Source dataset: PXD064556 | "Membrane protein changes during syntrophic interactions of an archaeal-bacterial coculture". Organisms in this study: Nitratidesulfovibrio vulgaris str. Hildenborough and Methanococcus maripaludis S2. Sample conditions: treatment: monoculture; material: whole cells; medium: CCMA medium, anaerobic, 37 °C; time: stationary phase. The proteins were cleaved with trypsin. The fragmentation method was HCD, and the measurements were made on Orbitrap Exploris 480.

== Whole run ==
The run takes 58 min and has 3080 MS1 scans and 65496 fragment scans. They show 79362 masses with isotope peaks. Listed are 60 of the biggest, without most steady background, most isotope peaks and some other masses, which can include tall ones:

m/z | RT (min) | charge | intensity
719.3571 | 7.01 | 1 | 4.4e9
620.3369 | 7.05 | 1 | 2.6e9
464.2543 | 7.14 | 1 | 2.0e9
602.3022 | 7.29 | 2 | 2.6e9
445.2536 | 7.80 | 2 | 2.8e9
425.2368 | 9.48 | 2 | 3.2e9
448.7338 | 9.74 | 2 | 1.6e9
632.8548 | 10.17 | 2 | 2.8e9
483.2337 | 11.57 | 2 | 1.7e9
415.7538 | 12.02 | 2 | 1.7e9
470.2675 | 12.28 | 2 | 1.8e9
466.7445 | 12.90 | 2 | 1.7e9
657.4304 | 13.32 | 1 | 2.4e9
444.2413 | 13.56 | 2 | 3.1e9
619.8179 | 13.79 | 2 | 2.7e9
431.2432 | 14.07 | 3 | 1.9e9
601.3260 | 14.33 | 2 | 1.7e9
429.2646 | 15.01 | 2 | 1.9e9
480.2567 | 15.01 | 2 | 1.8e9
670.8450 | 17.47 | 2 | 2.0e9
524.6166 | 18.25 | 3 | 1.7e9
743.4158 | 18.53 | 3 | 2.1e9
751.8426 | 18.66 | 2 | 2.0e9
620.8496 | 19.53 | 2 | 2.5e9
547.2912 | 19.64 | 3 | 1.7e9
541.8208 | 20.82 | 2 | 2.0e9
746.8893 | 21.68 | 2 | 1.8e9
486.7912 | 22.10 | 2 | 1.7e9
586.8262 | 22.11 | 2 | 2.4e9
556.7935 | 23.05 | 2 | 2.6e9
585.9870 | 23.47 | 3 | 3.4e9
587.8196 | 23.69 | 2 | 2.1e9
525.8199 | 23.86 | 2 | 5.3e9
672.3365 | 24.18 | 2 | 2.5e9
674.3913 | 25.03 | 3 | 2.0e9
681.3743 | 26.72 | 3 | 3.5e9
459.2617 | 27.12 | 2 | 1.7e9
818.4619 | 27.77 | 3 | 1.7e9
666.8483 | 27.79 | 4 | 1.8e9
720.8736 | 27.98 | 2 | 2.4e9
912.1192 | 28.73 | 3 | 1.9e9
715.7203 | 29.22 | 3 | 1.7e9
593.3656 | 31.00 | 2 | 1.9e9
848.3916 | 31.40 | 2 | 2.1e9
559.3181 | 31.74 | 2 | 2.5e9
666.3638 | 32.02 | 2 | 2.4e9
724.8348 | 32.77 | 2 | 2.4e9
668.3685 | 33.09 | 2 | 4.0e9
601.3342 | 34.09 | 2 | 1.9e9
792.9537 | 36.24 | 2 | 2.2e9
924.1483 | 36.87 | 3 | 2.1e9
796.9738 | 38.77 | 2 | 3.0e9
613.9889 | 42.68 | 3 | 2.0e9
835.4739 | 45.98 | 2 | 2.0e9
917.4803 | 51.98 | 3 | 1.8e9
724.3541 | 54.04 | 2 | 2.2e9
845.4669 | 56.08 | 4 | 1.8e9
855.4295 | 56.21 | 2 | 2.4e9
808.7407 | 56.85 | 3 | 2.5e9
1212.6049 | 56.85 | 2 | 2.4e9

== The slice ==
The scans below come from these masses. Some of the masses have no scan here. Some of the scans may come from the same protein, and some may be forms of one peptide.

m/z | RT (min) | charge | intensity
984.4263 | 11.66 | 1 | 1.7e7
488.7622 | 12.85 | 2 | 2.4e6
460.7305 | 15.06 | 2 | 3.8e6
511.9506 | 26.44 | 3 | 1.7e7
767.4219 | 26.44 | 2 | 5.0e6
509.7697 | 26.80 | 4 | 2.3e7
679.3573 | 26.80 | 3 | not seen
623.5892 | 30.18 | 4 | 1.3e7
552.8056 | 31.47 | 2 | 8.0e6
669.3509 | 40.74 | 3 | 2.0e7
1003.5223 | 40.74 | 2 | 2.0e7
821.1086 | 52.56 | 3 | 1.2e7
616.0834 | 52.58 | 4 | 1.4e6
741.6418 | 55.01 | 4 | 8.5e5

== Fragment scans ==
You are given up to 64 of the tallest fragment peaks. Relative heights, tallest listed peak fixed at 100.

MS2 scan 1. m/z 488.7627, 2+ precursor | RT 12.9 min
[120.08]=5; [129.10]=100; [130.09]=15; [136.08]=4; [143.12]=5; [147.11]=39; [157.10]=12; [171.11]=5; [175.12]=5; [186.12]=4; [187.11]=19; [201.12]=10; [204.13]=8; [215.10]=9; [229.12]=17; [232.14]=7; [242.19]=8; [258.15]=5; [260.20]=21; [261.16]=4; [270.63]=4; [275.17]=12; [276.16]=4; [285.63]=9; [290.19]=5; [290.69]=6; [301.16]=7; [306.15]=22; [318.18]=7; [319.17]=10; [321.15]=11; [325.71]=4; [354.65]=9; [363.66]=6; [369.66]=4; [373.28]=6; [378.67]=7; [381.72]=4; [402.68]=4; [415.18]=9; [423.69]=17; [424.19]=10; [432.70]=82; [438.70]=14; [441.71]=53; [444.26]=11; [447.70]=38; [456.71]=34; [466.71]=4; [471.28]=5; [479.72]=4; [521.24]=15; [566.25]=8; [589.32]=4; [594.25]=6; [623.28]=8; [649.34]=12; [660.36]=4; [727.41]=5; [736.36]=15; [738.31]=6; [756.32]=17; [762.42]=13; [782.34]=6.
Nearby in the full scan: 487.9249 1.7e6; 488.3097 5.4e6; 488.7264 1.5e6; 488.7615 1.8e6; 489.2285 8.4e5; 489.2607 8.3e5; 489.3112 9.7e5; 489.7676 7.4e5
Possible identities:
#1 DVLKGAMDK, likely
Protein: Conserved hypothetical archaeal protein (MMP1223, Q6LXX3), if the peptide is right
Peak assignments:
[120.08]=5 ?; [129.10]=100 y1-18; [130.09]=15 y1-17; [136.08]=4 ?; [143.12]=5 ?; [147.11]=39 y1; [157.10]=12 ?; [171.11]=5 ?; [175.12]=5 ?; [186.12]=4 ?; [187.11]=19 a2; [201.12]=10 ?; [204.13]=8 ?; [215.10]=9 b2; [229.12]=17 ?; [232.14]=7 ?; [242.19]=8 ?; [258.15]=5 ?; [260.20]=21 ?; [261.16]=4 ?; [270.63]=4 ?; [275.17]=12 ?; [276.16]=4 ?; [285.63]=9 ?; [290.19]=5 ?; [290.69]=6 ?; [301.16]=7 ?; [306.15]=22 ?; [318.18]=7 ?; [319.17]=10 ?; [321.15]=11 ?; [325.71]=4 ?; [354.65]=9 ?; [363.66]=6 ?; [369.66]=4 ?; [373.28]=6 ?; [378.67]=7 ?; [381.72]=4 y7^2; [402.68]=4 ?; [415.18]=9 ?; [423.69]=17 ?; [424.19]=10 ?; [432.70]=82 ?; [438.70]=14 ?; [441.71]=53 ?; [444.26]=11 ?; [447.70]=38 ?; [456.71]=34 ?; [466.71]=4 ?; [471.28]=5 ?; [479.72]=4 ?; [521.24]=15 y5; [566.25]=8 ?; [589.32]=4 ?; [594.25]=6 ?; [623.28]=8 ?; [649.34]=12 y6; [660.36]=4 ?; [727.41]=5 ?; [736.36]=15 ?; [738.31]=6 ?; [756.32]=17 ?; [762.42]=13 y7; [782.34]=6 ?.

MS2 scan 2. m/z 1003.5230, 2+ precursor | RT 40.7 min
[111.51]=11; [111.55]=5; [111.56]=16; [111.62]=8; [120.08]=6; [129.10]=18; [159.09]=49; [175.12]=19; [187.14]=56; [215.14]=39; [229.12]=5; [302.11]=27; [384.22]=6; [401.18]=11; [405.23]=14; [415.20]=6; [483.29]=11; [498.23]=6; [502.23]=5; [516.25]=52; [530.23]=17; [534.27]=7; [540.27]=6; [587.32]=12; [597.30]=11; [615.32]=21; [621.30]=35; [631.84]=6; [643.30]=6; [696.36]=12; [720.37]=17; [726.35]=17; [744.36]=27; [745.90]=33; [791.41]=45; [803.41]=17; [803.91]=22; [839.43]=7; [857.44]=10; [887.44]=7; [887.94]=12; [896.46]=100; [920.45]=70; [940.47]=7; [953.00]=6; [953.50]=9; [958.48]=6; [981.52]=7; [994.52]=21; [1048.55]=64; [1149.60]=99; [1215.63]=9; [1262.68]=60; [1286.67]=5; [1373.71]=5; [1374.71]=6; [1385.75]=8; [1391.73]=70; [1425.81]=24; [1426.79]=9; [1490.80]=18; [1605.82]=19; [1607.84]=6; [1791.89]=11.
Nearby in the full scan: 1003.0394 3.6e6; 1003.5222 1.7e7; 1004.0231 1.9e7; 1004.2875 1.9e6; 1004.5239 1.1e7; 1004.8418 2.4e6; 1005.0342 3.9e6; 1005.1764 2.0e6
Possible identities:
#1 TIWDVELTKEAVSEMVR, confident
Protein: Conserved hypothetical archaeal protein (MMP1223, Q6LXX3)
Peak assignments:
[111.51]=11 ?; [111.55]=5 ?; [111.56]=16 ?; [111.62]=8 ?; [120.08]=6 ?; [129.10]=18 ?; [159.09]=49 Imm-W; [175.12]=19 y1; [187.14]=56 a2; [215.14]=39 b2; [229.12]=5 VE internal; [302.11]=27 WD internal; [384.22]=6 ?; [401.18]=11 WDV internal; [405.23]=14 y3; [415.20]=6 IWD internal; [483.29]=11 ?; [498.23]=6 b4-18; [502.23]=5 ?; [516.25]=52 b4; [530.23]=17 WDVE internal; [534.27]=7 y4; [540.27]=6 ?; [587.32]=12 ?; [597.30]=11 b5-18; [615.32]=21 b5; [621.30]=35 y5; [631.84]=6 y11^2; [643.30]=6 ?; [696.36]=12 y12^2; [720.37]=17 y6; [726.35]=17 b6-18; [744.36]=27 b6; [745.90]=33 y13^2; [791.41]=45 y7; [803.41]=17 y14^2; [803.91]=22 y14^2 iso1; [839.43]=7 b7-18; [857.44]=10 b7; [887.44]=7 y15-18^2; [887.94]=12 y15-17^2; [896.46]=100 y15^2; [920.45]=70 y8; [940.47]=7 b8-18; [953.00]=6 y16^2; [953.50]=9 y16^2 iso1; [958.48]=6 b8; [981.52]=7 ?; [994.52]=21 precursor-18^2; [1048.55]=64 y9; [1149.60]=99 y10; [1215.63]=9 b10; [1262.68]=60 y11; [1286.67]=5 b11; [1373.71]=5 y12-18; [1374.71]=6 y12-17; [1385.75]=8 ?; [1391.73]=70 y12; [1425.81]=24 ?; [1426.79]=9 ?; [1490.80]=18 y13; [1605.82]=19 y14; [1607.84]=6 ?; [1791.89]=11 y15.

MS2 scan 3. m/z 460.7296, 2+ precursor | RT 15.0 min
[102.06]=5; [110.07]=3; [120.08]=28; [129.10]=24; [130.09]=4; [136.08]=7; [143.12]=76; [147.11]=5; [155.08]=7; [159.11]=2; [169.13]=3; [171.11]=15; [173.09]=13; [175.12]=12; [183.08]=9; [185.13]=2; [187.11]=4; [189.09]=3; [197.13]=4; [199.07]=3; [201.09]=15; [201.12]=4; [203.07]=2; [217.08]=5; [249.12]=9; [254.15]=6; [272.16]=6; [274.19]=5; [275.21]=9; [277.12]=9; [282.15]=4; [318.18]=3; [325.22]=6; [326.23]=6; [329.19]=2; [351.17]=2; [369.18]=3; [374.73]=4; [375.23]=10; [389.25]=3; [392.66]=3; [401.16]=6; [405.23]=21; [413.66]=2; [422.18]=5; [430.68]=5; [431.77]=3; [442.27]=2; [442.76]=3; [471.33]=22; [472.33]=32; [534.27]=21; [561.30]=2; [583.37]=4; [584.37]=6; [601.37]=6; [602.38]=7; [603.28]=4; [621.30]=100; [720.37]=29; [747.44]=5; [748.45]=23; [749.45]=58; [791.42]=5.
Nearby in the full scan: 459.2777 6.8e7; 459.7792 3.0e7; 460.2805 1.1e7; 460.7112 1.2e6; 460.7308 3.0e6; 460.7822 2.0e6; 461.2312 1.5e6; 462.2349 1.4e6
Against scan 2, the neutral mass is about 1085.59 Da lighter. Recurring here: that scan's y1, y3, y4, y5, y6 and y7. Shifted by that mass: scan 2's b11 to 201.09 (b2 here).
Possible identities:
#1 EAVSEMVR, confident
Protein: Conserved hypothetical archaeal protein (MMP1223, Q6LXX3)
Peak assignments:
[102.06]=5 a1; [110.07]=3 ?; [120.08]=28 ?; [129.10]=24 ?; [130.09]=4 ?; [136.08]=7 ?; [143.12]=76 ?; [147.11]=5 ?; [155.08]=7 ?; [159.11]=2 ?; [169.13]=3 ?; [171.11]=15 ?; [173.09]=13 a2; [175.12]=12 y1; [183.08]=9 b2-18; [185.13]=2 ?; [187.11]=4 ?; [189.09]=3 ?; [197.13]=4 ?; [199.07]=3 ?; [201.09]=15 b2; [201.12]=4 ?; [203.07]=2 ?; [217.08]=5 ?; [249.12]=9 ?; [254.15]=6 ?; [272.16]=6 a3; [274.19]=5 y2; [275.21]=9 ?; [277.12]=9 ?; [282.15]=4 b3-18; [318.18]=3 ?; [325.22]=6 ?; [326.23]=6 ?; [329.19]=2 ?; [351.17]=2 ?; [369.18]=3 b4-18; [374.73]=4 ?; [375.23]=10 ?; [389.25]=3 ?; [392.66]=3 ?; [401.16]=6 ?; [405.23]=21 y3; [413.66]=2 ?; [422.18]=5 ?; [430.68]=5 ?; [431.77]=3 ?; [442.27]=2 ?; [442.76]=3 ?; [471.33]=22 ?; [472.33]=32 ?; [534.27]=21 y4; [561.30]=2 ?; [583.37]=4 ?; [584.37]=6 ?; [601.37]=6 ?; [602.38]=7 ?; [603.28]=4 ?; [621.30]=100 y5; [720.37]=29 y6; [747.44]=5 ?; [748.45]=23 ?; [749.45]=58 ?; [791.42]=5 y7.

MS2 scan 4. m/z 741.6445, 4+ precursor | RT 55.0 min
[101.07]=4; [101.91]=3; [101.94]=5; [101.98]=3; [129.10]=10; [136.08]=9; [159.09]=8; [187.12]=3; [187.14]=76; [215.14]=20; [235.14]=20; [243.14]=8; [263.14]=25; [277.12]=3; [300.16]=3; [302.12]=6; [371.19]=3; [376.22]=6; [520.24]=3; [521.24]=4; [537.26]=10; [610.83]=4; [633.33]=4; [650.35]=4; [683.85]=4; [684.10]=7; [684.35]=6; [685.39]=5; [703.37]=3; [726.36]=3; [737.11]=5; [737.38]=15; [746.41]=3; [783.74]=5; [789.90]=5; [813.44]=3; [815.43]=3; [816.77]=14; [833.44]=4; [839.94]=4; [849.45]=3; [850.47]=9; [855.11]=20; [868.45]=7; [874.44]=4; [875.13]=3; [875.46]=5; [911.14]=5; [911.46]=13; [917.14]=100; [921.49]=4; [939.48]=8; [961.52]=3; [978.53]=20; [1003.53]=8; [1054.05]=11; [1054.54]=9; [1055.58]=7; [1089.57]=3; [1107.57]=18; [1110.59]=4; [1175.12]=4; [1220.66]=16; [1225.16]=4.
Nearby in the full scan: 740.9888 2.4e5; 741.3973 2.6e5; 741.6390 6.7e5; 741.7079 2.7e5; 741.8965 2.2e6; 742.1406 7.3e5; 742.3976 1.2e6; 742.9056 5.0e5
Compared with scan 2, this peptide measures about 957.52 Da heavier. Shared peaks include that scan's b2. Moved by the same mass, divided by the ion's charge: that scan's y11^2 to 1110.59 (y20^2 here), y12^2 to 1175.12 (y21^2 here).
Possible identities:
#1 TIWDVELTKEAVSEMVRDVLKGAMDK, probable
Protein: Conserved hypothetical archaeal protein (MMP1223, Q6LXX3)
Peak assignments:
[101.07]=4 ?; [101.91]=3 ?; [101.94]=5 ?; [101.98]=3 ?; [129.10]=10 y1-18; [136.08]=9 ?; [159.09]=8 Imm-W; [187.12]=3 ?; [187.14]=76 a2; [215.14]=20 b2; [235.14]=20 ?; [243.14]=8 EL internal; [263.14]=25 ?; [277.12]=3 ?; [300.16]=3 EAV internal; [302.12]=6 WD internal; [371.19]=3 ?; [376.22]=6 ?; [520.24]=3 ?; [521.24]=4 y5; [537.26]=10 ?; [610.83]=4 ?; [633.33]=4 ?; [650.35]=4 ?; [683.85]=4 ?; [684.10]=7 ?; [684.35]=6 ?; [685.39]=5 ?; [703.37]=3 ?; [726.36]=3 ?; [737.11]=5 ?; [737.38]=15 precursor-17^4; [746.41]=3 ?; [783.74]=5 y21^3; [789.90]=5 y14^2; [813.44]=3 ?; [815.43]=3 ?; [816.77]=14 y22^3; [833.44]=4 ?; [839.94]=4 ?; [849.45]=3 ?; [850.47]=9 ?; [855.11]=20 y23^3; [868.45]=7 ?; [874.44]=4 ?; [875.13]=3 ?; [875.46]=5 ?; [911.14]=5 ?; [911.46]=13 ?; [917.14]=100 y24^3; [921.49]=4 ?; [939.48]=8 y17^2; [961.52]=3 ?; [978.53]=20 ?; [1003.53]=8 y18^2; [1054.05]=11 y19^2; [1054.54]=9 ?; [1055.58]=7 ?; [1089.57]=3 ?; [1107.57]=18 ?; [1110.59]=4 y20^2; [1175.12]=4 y21^2; [1220.66]=16 ?; [1225.16]=4 ?.
Probably co-isolated: YVIEGALSIKDQF, 2+, precursor 741.90. Ions: b2 263.14, b3 376.22, b6 633.33, y5 650.35, b7 746.41, b8 833.44, y7 850.47, y9 978.53, y10 1107.57, y11 1220.66

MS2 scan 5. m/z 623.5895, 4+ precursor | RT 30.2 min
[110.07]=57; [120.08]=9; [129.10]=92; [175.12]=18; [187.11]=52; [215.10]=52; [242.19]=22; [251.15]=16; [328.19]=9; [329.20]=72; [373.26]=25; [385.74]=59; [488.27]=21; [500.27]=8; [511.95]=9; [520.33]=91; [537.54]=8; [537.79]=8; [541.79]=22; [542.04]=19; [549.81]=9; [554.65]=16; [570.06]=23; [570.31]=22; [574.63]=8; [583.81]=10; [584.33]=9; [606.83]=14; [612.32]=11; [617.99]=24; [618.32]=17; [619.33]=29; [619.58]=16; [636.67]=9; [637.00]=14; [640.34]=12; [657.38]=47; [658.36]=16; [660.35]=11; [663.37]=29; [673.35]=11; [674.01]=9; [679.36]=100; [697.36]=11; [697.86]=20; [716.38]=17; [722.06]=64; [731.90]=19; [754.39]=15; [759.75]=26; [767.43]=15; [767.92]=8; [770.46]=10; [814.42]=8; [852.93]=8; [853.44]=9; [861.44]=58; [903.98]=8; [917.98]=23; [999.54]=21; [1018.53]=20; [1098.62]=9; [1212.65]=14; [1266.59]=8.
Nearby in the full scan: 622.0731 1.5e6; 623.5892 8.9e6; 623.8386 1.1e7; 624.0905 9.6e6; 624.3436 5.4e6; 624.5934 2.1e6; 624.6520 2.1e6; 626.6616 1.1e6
Possible identities:
#1 DVLKGAMDKAHLNVNDLHFVVR, confident
Protein: Conserved hypothetical archaeal protein (MMP1223, Q6LXX3)
Peak assignments:
[110.07]=57 Imm-H; [120.08]=9 Imm-F; [129.10]=92 ?; [175.12]=18 y1; [187.11]=52 a2; [215.10]=52 b2; [242.19]=22 LK internal; [251.15]=16 HL internal; [328.19]=9 b3; [329.20]=72 y5^2; [373.26]=25 y3; [385.74]=59 y6^2; [488.27]=21 y12^3; [500.27]=8 y8^2; [511.95]=9 y13^3; [520.33]=91 y4; [537.54]=8 ?; [537.79]=8 ?; [541.79]=22 y19^4; [542.04]=19 y19^4 iso1; [549.81]=9 y9^2; [554.65]=16 y14^3; [570.06]=23 y20^4; [570.31]=22 y20^4 iso1; [574.63]=8 b16^3; [583.81]=10 b11^2; [584.33]=9 ?; [606.83]=14 y10^2; [612.32]=11 b17^3; [617.99]=24 ?; [618.32]=17 ?; [619.33]=29 precursor-17^4; [619.58]=16 precursor-17^4 iso1; [636.67]=9 y16^3; [637.00]=14 y16^3 iso1; [640.34]=12 b12^2; [657.38]=47 y5; [658.36]=16 ?; [660.35]=11 y17^3; [663.37]=29 y11^2; [673.35]=11 ?; [674.01]=9 ?; [679.36]=100 y18^3; [697.36]=11 b13^2; [697.86]=20 ?; [716.38]=17 ?; [722.06]=64 y19^3; [731.90]=19 y12^2; [754.39]=15 ?; [759.75]=26 y20^3; [767.43]=15 y13^2; [767.92]=8 ?; [770.46]=10 y6; [814.42]=8 ?; [852.93]=8 b16-17^2; [853.44]=9 ?; [861.44]=58 b16^2; [903.98]=8 ?; [917.98]=23 b17^2; [999.54]=21 y8; [1018.53]=20 y18^2; [1098.62]=9 y9; [1212.65]=14 y10; [1266.59]=8 ?.

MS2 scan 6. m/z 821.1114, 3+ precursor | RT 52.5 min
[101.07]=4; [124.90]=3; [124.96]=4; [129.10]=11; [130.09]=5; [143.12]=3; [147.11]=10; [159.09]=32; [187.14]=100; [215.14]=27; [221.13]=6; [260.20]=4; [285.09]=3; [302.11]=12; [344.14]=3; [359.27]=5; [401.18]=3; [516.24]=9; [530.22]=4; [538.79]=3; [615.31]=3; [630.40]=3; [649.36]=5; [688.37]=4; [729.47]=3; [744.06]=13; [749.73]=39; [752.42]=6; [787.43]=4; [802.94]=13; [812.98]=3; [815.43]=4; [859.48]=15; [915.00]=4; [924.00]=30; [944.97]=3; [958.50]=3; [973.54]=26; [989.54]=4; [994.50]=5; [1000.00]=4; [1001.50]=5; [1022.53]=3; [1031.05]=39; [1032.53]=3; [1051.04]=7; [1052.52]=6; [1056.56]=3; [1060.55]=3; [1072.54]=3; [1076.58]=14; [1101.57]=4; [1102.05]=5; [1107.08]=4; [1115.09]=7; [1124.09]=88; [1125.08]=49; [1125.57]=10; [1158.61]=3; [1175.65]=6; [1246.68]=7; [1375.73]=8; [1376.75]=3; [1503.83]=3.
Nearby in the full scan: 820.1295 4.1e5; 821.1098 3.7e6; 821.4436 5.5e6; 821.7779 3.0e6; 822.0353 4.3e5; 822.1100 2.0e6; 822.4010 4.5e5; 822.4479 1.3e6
Against scan 2, the neutral mass is about 455.28 Da heavier. Shared peaks include that scan's b2, b4, b5 and b8. Shifted by that mass: that scan's y1 to 630.40 (y5 here), y4 to 989.54 (y8 here), y5 to 1076.58 (y9 here), y6 to 1175.65 (y10 here), y7 to 1246.68 (y11 here).
Possible identities:
#1 TIWDVELTKEAVSEMVRDVLK, confident
Protein: Conserved hypothetical archaeal protein (MMP1223, Q6LXX3)
Peak assignments:
[101.07]=4 ?; [124.90]=3 ?; [124.96]=4 ?; [129.10]=11 y1-18; [130.09]=5 y1-17; [143.12]=3 ?; [147.11]=10 y1; [159.09]=32 Imm-W; [187.14]=100 a2; [215.14]=27 b2; [221.13]=6 ?; [260.20]=4 y2; [285.09]=3 ?; [302.11]=12 WD internal; [344.14]=3 ?; [359.27]=5 y3; [401.18]=3 WDV internal; [516.24]=9 b4; [530.22]=4 ?; [538.79]=3 y9^2; [615.31]=3 b5; [630.40]=3 y5; [649.36]=5 ?; [688.37]=4 y12^2; [729.47]=3 y6; [744.06]=13 ?; [749.73]=39 y19^3; [752.42]=6 y13^2; [787.43]=4 ?; [802.94]=13 y14^2; [812.98]=3 ?; [815.43]=4 precursor-17^3; [859.48]=15 y15^2; [915.00]=4 y16-18^2; [924.00]=30 y16^2; [944.97]=3 ?; [958.50]=3 b8; [973.54]=26 y17^2; [989.54]=4 y8; [994.50]=5 ?; [1000.00]=4 ?; [1001.50]=5 ?; [1022.53]=3 y18-17^2; [1031.05]=39 y18^2; [1032.53]=3 ?; [1051.04]=7 ?; [1052.52]=6 ?; [1056.56]=3 ?; [1060.55]=3 ?; [1072.54]=3 ?; [1076.58]=14 y9; [1101.57]=4 b19^2; [1102.05]=5 ?; [1107.08]=4 ?; [1115.09]=7 y19-18^2; [1124.09]=88 y19^2; [1125.08]=49 ?; [1125.57]=10 ?; [1158.61]=3 ?; [1175.65]=6 y10; [1246.68]=7 y11; [1375.73]=8 y12; [1376.75]=3 ?; [1503.83]=3 y13.

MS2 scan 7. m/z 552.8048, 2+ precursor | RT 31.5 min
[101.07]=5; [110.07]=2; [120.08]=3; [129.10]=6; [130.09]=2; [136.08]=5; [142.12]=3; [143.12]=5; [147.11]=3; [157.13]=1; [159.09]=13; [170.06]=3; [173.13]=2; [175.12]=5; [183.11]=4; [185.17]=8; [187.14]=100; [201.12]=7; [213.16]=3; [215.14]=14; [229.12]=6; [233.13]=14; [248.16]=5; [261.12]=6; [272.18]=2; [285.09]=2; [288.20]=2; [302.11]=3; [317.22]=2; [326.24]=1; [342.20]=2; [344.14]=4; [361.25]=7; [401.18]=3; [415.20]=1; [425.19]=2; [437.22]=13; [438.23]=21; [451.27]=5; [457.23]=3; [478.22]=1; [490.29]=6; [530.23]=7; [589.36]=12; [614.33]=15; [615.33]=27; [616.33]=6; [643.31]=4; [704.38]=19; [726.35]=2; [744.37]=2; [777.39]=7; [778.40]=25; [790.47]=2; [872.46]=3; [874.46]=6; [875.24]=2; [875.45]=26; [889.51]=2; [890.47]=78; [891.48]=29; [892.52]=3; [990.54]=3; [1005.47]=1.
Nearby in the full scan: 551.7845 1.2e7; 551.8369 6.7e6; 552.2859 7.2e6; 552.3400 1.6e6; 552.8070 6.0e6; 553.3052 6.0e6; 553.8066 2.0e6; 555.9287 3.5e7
Against scan 2, the neutral mass is about 901.44 Da lighter. Recurring here: that scan's b2 and b6. Shifted by that mass: scan 2's y9 to 147.11 (y1 here), y10 to 248.16 (y2 here), y11 to 361.25 (y3 here), y12 to 490.29 (y4 here), y13 to 589.36 (y5 here).
Possible identities:
#1 TIWDVELTK, confident
Protein: Conserved hypothetical archaeal protein (MMP1223, Q6LXX3)
Peak assignments:
[101.07]=5 ?; [110.07]=2 ?; [120.08]=3 ?; [129.10]=6 y1-18; [130.09]=2 y1-17; [136.08]=5 ?; [142.12]=3 ?; [143.12]=5 ?; [147.11]=3 y1; [157.13]=1 ?; [159.09]=13 Imm-W; [170.06]=3 ?; [173.13]=2 ?; [175.12]=5 ?; [183.11]=4 ?; [185.17]=8 ?; [187.14]=100 a2; [201.12]=7 VE-28 internal; [213.16]=3 ?; [215.14]=14 b2; [229.12]=6 VE internal; [233.13]=14 ?; [248.16]=5 y2; [261.12]=6 ?; [272.18]=2 ?; [285.09]=2 ?; [288.20]=2 ?; [302.11]=3 WD internal; [317.22]=2 ?; [326.24]=1 ?; [342.20]=2 VEL internal; [344.14]=4 DVE internal; [361.25]=7 y3; [401.18]=3 WDV internal; [415.20]=1 IWD internal; [425.19]=2 ?; [437.22]=13 y7-17^2; [438.23]=21 ?; [451.27]=5 ?; [457.23]=3 DVEL internal; [478.22]=1 ?; [490.29]=6 y4; [530.23]=7 WDVE internal; [589.36]=12 y5; [614.33]=15 ?; [615.33]=27 ?; [616.33]=6 ?; [643.31]=4 ?; [704.38]=19 y6; [726.35]=2 b6-18; [744.37]=2 b6; [777.39]=7 ?; [778.40]=25 ?; [790.47]=2 ?; [872.46]=3 y7-18; [874.46]=6 ?; [875.24]=2 ?; [875.45]=26 ?; [889.51]=2 ?; [890.47]=78 y7; [891.48]=29 ?; [892.52]=3 ?; [990.54]=3 ?; [1005.47]=1 ?.

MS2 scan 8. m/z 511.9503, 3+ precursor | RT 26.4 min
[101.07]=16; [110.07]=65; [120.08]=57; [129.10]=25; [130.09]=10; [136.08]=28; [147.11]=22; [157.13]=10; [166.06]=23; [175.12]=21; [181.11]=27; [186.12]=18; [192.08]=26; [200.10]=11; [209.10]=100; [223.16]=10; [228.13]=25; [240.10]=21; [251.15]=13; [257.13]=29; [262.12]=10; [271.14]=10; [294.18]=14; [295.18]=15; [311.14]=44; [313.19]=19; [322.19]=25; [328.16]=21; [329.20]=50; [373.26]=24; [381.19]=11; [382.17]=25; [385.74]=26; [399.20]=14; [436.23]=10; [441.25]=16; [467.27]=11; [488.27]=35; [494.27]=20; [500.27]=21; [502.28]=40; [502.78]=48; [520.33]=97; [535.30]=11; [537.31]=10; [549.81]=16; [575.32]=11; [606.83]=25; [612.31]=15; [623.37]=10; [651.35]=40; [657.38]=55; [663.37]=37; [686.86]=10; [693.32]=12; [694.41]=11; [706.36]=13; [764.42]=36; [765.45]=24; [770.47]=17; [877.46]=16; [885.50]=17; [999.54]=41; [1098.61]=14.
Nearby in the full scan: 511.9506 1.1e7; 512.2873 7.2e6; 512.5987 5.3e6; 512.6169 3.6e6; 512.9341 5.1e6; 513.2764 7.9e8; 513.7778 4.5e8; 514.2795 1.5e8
Against scan 5, this peptide measures about 957.50 Da lighter. Shared peaks include that scan's y6^2, y8, y8^2, y9, y9^2, y10^2, y11^2 and y12^3.
Possible identities:
#1 AHLNVNDLHFVVR, confident
Protein: Conserved hypothetical archaeal protein (MMP1223, Q6LXX3)
Peak assignments:
[101.07]=16 ?; [110.07]=65 Imm-H; [120.08]=57 Imm-F; [129.10]=25 ?; [130.09]=10 ?; [136.08]=28 ?; [147.11]=22 ?; [157.13]=10 ?; [166.06]=23 ?; [175.12]=21 y1; [181.11]=27 a2; [186.12]=18 ?; [192.08]=26 ?; [200.10]=11 ?; [209.10]=100 b2; [223.16]=10 HL-28 internal; [228.13]=25 LN internal; [240.10]=21 ?; [251.15]=13 HL internal; [257.13]=29 ?; [262.12]=10 ?; [271.14]=10 ?; [294.18]=14 ?; [295.18]=15 ?; [311.14]=44 ?; [313.19]=19 ?; [322.19]=25 b3; [328.16]=21 NVN internal; [329.20]=50 y5^2; [373.26]=24 y3; [381.19]=11 ?; [382.17]=25 ?; [385.74]=26 y6^2; [399.20]=14 ?; [436.23]=10 b4; [441.25]=16 LNVN internal; [467.27]=11 ?; [488.27]=35 y12^3; [494.27]=20 ?; [500.27]=21 y8^2; [502.28]=40 ?; [502.78]=48 ?; [520.33]=97 y4; [535.30]=11 b5; [537.31]=10 ?; [549.81]=16 y9^2; [575.32]=11 ?; [606.83]=25 y10^2; [612.31]=15 ?; [623.37]=10 ?; [651.35]=40 ?; [657.38]=55 y5; [663.37]=37 y11^2; [686.86]=10 ?; [693.32]=12 ?; [694.41]=11 ?; [706.36]=13 ?; [764.42]=36 ?; [765.45]=24 ?; [770.47]=17 y6; [877.46]=16 b8; [885.50]=17 y7; [999.54]=41 y8; [1098.61]=14 y9.

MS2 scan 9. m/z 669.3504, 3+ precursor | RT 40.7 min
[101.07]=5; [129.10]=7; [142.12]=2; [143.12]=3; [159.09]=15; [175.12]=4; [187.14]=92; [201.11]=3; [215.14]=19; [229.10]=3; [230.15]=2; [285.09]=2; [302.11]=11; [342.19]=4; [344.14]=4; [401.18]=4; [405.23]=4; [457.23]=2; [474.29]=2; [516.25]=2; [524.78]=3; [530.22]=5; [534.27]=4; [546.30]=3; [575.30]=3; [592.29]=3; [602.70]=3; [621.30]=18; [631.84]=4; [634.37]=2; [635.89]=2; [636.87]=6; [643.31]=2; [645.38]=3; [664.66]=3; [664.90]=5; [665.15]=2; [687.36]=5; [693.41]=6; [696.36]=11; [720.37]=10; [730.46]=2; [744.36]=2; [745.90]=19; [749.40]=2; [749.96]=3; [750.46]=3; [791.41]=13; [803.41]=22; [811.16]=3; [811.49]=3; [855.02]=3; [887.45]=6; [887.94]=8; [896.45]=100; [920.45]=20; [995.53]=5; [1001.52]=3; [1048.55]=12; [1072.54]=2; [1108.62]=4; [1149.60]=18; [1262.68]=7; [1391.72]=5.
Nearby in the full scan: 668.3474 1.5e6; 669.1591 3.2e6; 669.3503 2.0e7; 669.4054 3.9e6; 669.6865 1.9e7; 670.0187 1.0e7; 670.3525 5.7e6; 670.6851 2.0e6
Same neutral mass as scan 2, in a different charge state and at about the same time. The peaks in common include that scan's y10, y11, y11^2, y12, y12^2, y13^2, y14^2 and y15^2.
Possible identities:
#1 TIWDVELTKEAVSEMVR, confident
Protein: Conserved hypothetical archaeal protein (MMP1223, Q6LXX3)
Peak assignments:
[101.07]=5 ?; [129.10]=7 ?; [142.12]=2 ?; [143.12]=3 ?; [159.09]=15 Imm-W; [175.12]=4 y1; [187.14]=92 a2; [201.11]=3 ?; [215.14]=19 b2; [229.10]=3 ?; [230.15]=2 TK internal; [285.09]=2 ?; [302.11]=11 WD internal; [342.19]=4 ?; [344.14]=4 DVE internal; [401.18]=4 WDV internal; [405.23]=4 y3; [457.23]=2 DVEL internal; [474.29]=2 ?; [516.25]=2 b4; [524.78]=3 y9^2; [530.22]=5 WDVE internal; [534.27]=4 y4; [546.30]=3 ?; [575.30]=3 y10^2; [592.29]=3 ?; [602.70]=3 ?; [621.30]=18 y5; [631.84]=4 y11^2; [634.37]=2 ?; [635.89]=2 ?; [636.87]=6 ?; [643.31]=2 ?; [645.38]=3 ?; [664.66]=3 ?; [664.90]=5 ?; [665.15]=2 ?; [687.36]=5 y12-18^2; [693.41]=6 ?; [696.36]=11 y12^2; [720.37]=10 y6; [730.46]=2 ?; [744.36]=2 b6; [745.90]=19 y13^2; [749.40]=2 ?; [749.96]=3 ?; [750.46]=3 ?; [791.41]=13 y7; [803.41]=22 y14^2; [811.16]=3 ?; [811.49]=3 ?; [855.02]=3 ?; [887.45]=6 y15-18^2; [887.94]=8 y15-17^2; [896.45]=100 y15^2; [920.45]=20 y8; [995.53]=5 ?; [1001.52]=3 ?; [1048.55]=12 y9; [1072.54]=2 ?; [1108.62]=4 ?; [1149.60]=18 y10; [1262.68]=7 y11; [1391.72]=5 y12.

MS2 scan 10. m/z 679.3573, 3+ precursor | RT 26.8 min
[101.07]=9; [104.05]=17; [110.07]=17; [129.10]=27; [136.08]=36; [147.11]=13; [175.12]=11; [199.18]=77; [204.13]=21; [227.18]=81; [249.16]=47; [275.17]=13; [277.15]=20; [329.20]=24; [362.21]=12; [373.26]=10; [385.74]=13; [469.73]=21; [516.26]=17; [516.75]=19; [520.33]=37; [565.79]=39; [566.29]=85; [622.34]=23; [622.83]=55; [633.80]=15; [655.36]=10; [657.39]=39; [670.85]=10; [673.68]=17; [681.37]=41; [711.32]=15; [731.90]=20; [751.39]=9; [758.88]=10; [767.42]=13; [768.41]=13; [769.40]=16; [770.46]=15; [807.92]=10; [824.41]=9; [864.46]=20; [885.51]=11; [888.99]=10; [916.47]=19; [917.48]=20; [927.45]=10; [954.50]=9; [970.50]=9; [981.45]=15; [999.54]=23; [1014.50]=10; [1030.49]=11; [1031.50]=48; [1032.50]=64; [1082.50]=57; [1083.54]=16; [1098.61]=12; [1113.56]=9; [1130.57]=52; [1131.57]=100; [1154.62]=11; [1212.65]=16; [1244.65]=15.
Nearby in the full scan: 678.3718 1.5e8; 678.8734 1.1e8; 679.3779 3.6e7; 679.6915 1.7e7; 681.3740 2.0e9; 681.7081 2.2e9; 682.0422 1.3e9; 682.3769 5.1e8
Against scan 5, this peptide measures about 455.28 Da lighter. Shared peaks include that scan's y5^2, y6, y6^2, y8, y9, y10, y12^2 and y13^2. Shifted by that mass, divided by the ion's charge: scan 5's b13^2 to 469.73 (b9^2 here), b16^2 to 633.80 (b12^2 here).
Possible identities:
#1 GAMDKAHLNVNDLHFVVR, confident
Protein: Conserved hypothetical archaeal protein (MMP1223, Q6LXX3)
Peak assignments:
[101.07]=9 a2; [104.05]=17 Imm-M; [110.07]=17 Imm-H; [129.10]=27 ?; [136.08]=36 ?; [147.11]=13 ?; [175.12]=11 y1; [199.18]=77 ?; [204.13]=21 ?; [227.18]=81 ?; [249.16]=47 ?; [275.17]=13 ?; [277.15]=20 ?; [329.20]=24 y5^2; [362.21]=12 ?; [373.26]=10 y3; [385.74]=13 y6^2; [469.73]=21 b9^2; [516.26]=17 ?; [516.75]=19 ?; [520.33]=37 y4; [565.79]=39 ?; [566.29]=85 ?; [622.34]=23 ?; [622.83]=55 ?; [633.80]=15 b12^2; [655.36]=10 ?; [657.39]=39 y5; [670.85]=10 ?; [673.68]=17 precursor-17^3; [681.37]=41 ?; [711.32]=15 b7; [731.90]=20 y12^2; [751.39]=9 ?; [758.88]=10 b14^2; [767.42]=13 y13^2; [768.41]=13 ?; [769.40]=16 ?; [770.46]=15 y6; [807.92]=10 ?; [824.41]=9 b8; [864.46]=20 ?; [885.51]=11 y7; [888.99]=10 y15^2; [916.47]=19 ?; [917.48]=20 ?; [927.45]=10 ?; [954.50]=9 y16^2; [970.50]=9 ?; [981.45]=15 ?; [999.54]=23 y8; [1014.50]=10 ?; [1030.49]=11 ?; [1031.50]=48 ?; [1032.50]=64 ?; [1082.50]=57 ?; [1083.54]=16 ?; [1098.61]=12 y9; [1113.56]=9 ?; [1130.57]=52 ?; [1131.57]=100 ?; [1154.62]=11 ?; [1212.65]=16 y10; [1244.65]=15 ?.

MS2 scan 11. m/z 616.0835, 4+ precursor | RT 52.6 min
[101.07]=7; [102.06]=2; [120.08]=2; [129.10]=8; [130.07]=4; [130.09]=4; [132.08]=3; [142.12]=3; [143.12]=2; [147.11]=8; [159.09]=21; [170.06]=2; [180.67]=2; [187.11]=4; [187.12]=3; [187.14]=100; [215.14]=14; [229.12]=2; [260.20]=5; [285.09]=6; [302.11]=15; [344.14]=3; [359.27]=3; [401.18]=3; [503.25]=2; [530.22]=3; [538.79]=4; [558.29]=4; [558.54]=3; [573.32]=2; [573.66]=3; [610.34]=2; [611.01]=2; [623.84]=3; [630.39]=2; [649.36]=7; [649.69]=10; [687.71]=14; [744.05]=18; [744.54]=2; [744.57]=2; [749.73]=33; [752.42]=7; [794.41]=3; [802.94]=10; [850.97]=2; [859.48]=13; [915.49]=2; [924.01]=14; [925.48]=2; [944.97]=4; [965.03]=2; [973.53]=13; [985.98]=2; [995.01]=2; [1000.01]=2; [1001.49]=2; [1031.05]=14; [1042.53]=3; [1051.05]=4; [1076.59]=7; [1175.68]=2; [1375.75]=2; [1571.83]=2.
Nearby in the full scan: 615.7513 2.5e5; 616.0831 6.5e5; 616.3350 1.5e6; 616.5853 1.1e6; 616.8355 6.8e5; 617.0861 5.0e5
The same neutral mass as scan 6, at another charge and at about the same time. Recurring here: that scan's y12, y13^2, y14^2, y15^2, y16^2, y17^2, y18^2 and y19^3.
Possible identities:
#1 TIWDVELTKEAVSEMVRDVLK, confident
Protein: Conserved hypothetical archaeal protein (MMP1223, Q6LXX3)
Peak assignments:
[101.07]=7 ?; [102.06]=2 Imm-E; [120.08]=2 ?; [129.10]=8 y1-18; [130.07]=4 ?; [130.09]=4 y1-17; [132.08]=3 ?; [142.12]=3 ?; [143.12]=2 ?; [147.11]=8 y1; [159.09]=21 Imm-W; [170.06]=2 ?; [180.67]=2 ?; [187.11]=4 VS internal; [187.12]=3 ?; [187.14]=100 a2; [215.14]=14 b2; [229.12]=2 VE internal; [260.20]=5 y2; [285.09]=6 ?; [302.11]=15 WD internal; [344.14]=3 DVE internal; [359.27]=3 y3; [401.18]=3 WDV internal; [503.25]=2 ?; [530.22]=3 WDVE internal; [538.79]=4 y9^2; [558.29]=4 ?; [558.54]=3 ?; [573.32]=2 y15^3; [573.66]=3 ?; [610.34]=2 ?; [611.01]=2 ?; [623.84]=3 y11^2; [630.39]=2 y5; [649.36]=7 y17^3; [649.69]=10 ?; [687.71]=14 y18^3; [744.05]=18 ?; [744.54]=2 ?; [744.57]=2 ?; [749.73]=33 y19^3; [752.42]=7 y13^2; [794.41]=3 y14-17^2; [802.94]=10 y14^2; [850.97]=2 y15-17^2; [859.48]=13 y15^2; [915.49]=2 y16-17^2; [924.01]=14 y16^2; [925.48]=2 ?; [944.97]=4 ?; [965.03]=2 y17-17^2; [973.53]=13 y17^2; [985.98]=2 b17-17^2; [995.01]=2 ?; [1000.01]=2 ?; [1001.49]=2 ?; [1031.05]=14 y18^2; [1042.53]=3 ?; [1051.05]=4 ?; [1076.59]=7 y9; [1175.68]=2 ?; [1375.75]=2 y12; [1571.83]=2 ?.

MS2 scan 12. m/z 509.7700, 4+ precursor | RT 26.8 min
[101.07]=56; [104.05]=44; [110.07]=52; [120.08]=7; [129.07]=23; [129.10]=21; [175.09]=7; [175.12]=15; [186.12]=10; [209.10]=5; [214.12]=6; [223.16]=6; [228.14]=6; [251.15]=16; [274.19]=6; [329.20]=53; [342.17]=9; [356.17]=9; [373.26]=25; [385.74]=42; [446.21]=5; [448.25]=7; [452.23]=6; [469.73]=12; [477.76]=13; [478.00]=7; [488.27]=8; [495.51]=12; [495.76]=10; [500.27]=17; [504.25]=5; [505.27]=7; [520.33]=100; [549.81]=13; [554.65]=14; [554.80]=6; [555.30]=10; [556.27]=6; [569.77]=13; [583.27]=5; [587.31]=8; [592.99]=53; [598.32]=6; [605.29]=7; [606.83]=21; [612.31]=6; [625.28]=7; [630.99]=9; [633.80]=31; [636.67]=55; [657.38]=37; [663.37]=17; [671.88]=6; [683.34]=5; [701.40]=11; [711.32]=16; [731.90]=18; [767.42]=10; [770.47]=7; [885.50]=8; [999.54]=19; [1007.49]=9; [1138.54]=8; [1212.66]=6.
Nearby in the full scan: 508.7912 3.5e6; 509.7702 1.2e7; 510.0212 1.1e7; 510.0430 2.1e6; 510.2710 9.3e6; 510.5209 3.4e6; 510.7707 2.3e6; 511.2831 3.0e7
Same neutral mass as scan 10, at another charge and at about the same time. Shared peaks include scan 10's y5^2, y6, y6^2, y7, y8, y10, y12^2 and y13^2.
Possible identities:
#1 GAMDKAHLNVNDLHFVVR, confident
Protein: Conserved hypothetical archaeal protein (MMP1223, Q6LXX3)
Peak assignments:
[101.07]=56 a2; [104.05]=44 Imm-M; [110.07]=52 Imm-H; [120.08]=7 Imm-F; [129.07]=23 b2; [129.10]=21 ?; [175.09]=7 ?; [175.12]=15 y1; [186.12]=10 NV-28 internal; [209.10]=5 AH internal; [214.12]=6 NV internal; [223.16]=6 HL-28 internal; [228.14]=6 LN internal; [251.15]=16 HL internal; [274.19]=6 y2; [329.20]=53 y5^2; [342.17]=9 ?; [356.17]=9 b7^2; [373.26]=25 y3; [385.74]=42 y6^2; [446.21]=5 AMDK internal; [448.25]=7 ?; [452.23]=6 DKAH internal; [469.73]=12 b9^2; [477.76]=13 y16^4; [478.00]=7 y16^4 iso1; [488.27]=8 y12^3; [495.51]=12 y17^4; [495.76]=10 y17^4 iso1; [500.27]=17 y8^2; [504.25]=5 ?; [505.27]=7 precursor-18^4; [520.33]=100 y4; [549.81]=13 y9^2; [554.65]=14 y14^3; [554.80]=6 ?; [555.30]=10 ?; [556.27]=6 ?; [569.77]=13 ?; [583.27]=5 ?; [587.31]=8 ?; [592.99]=53 y15^3; [598.32]=6 y10-17^2; [605.29]=7 ?; [606.83]=21 y10^2; [612.31]=6 ?; [625.28]=7 b12-17^2; [630.99]=9 ?; [633.80]=31 b12^2; [636.67]=55 y16^3; [657.38]=37 y5; [663.37]=17 y11^2; [671.88]=6 ?; [683.34]=5 a7; [701.40]=11 ?; [711.32]=16 b7; [731.90]=18 y12^2; [767.42]=10 y13^2; [770.47]=7 y6; [885.50]=8 y7; [999.54]=19 y8; [1007.49]=9 ?; [1138.54]=8 ?; [1212.66]=6 y10.

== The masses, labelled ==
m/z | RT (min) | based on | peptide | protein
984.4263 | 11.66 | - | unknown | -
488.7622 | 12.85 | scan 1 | DVLKGAMDK (uncertain) | Conserved hypothetical archaeal protein (Q6LXX3), if the peptide is right
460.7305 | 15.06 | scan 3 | EAVSEMVR | Conserved hypothetical archaeal protein (Q6LXX3)
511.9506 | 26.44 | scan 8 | AHLNVNDLHFVVR | Conserved hypothetical archaeal protein (Q6LXX3)
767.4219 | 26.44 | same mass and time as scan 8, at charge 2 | AHLNVNDLHFVVR | Conserved hypothetical archaeal protein (Q6LXX3)
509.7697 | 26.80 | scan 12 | GAMDKAHLNVNDLHFVVR | Conserved hypothetical archaeal protein (Q6LXX3)
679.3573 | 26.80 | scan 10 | GAMDKAHLNVNDLHFVVR | Conserved hypothetical archaeal protein (Q6LXX3)
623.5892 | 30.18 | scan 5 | DVLKGAMDKAHLNVNDLHFVVR | Conserved hypothetical archaeal protein (Q6LXX3)
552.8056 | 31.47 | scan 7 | TIWDVELTK | Conserved hypothetical archaeal protein (Q6LXX3)
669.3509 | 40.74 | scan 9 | TIWDVELTKEAVSEMVR | Conserved hypothetical archaeal protein (Q6LXX3)
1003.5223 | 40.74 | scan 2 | TIWDVELTKEAVSEMVR | Conserved hypothetical archaeal protein (Q6LXX3)
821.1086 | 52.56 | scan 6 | TIWDVELTKEAVSEMVRDVLK | Conserved hypothetical archaeal protein (Q6LXX3)
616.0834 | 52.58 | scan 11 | TIWDVELTKEAVSEMVRDVLK | Conserved hypothetical archaeal protein (Q6LXX3)
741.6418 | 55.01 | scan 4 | TIWDVELTKEAVSEMVRDVLKGAMDK | Conserved hypothetical archaeal protein (Q6LXX3)

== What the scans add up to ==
- Scans 2, 3, 4, 5, 6, 7, 8, 9, 10, 11 and 12: 8 peptides of Conserved hypothetical archaeal protein (MMP1223, Q6LXX3). These scans cover residues 97-135 of its 492 residues. Scan 1 may belong here too.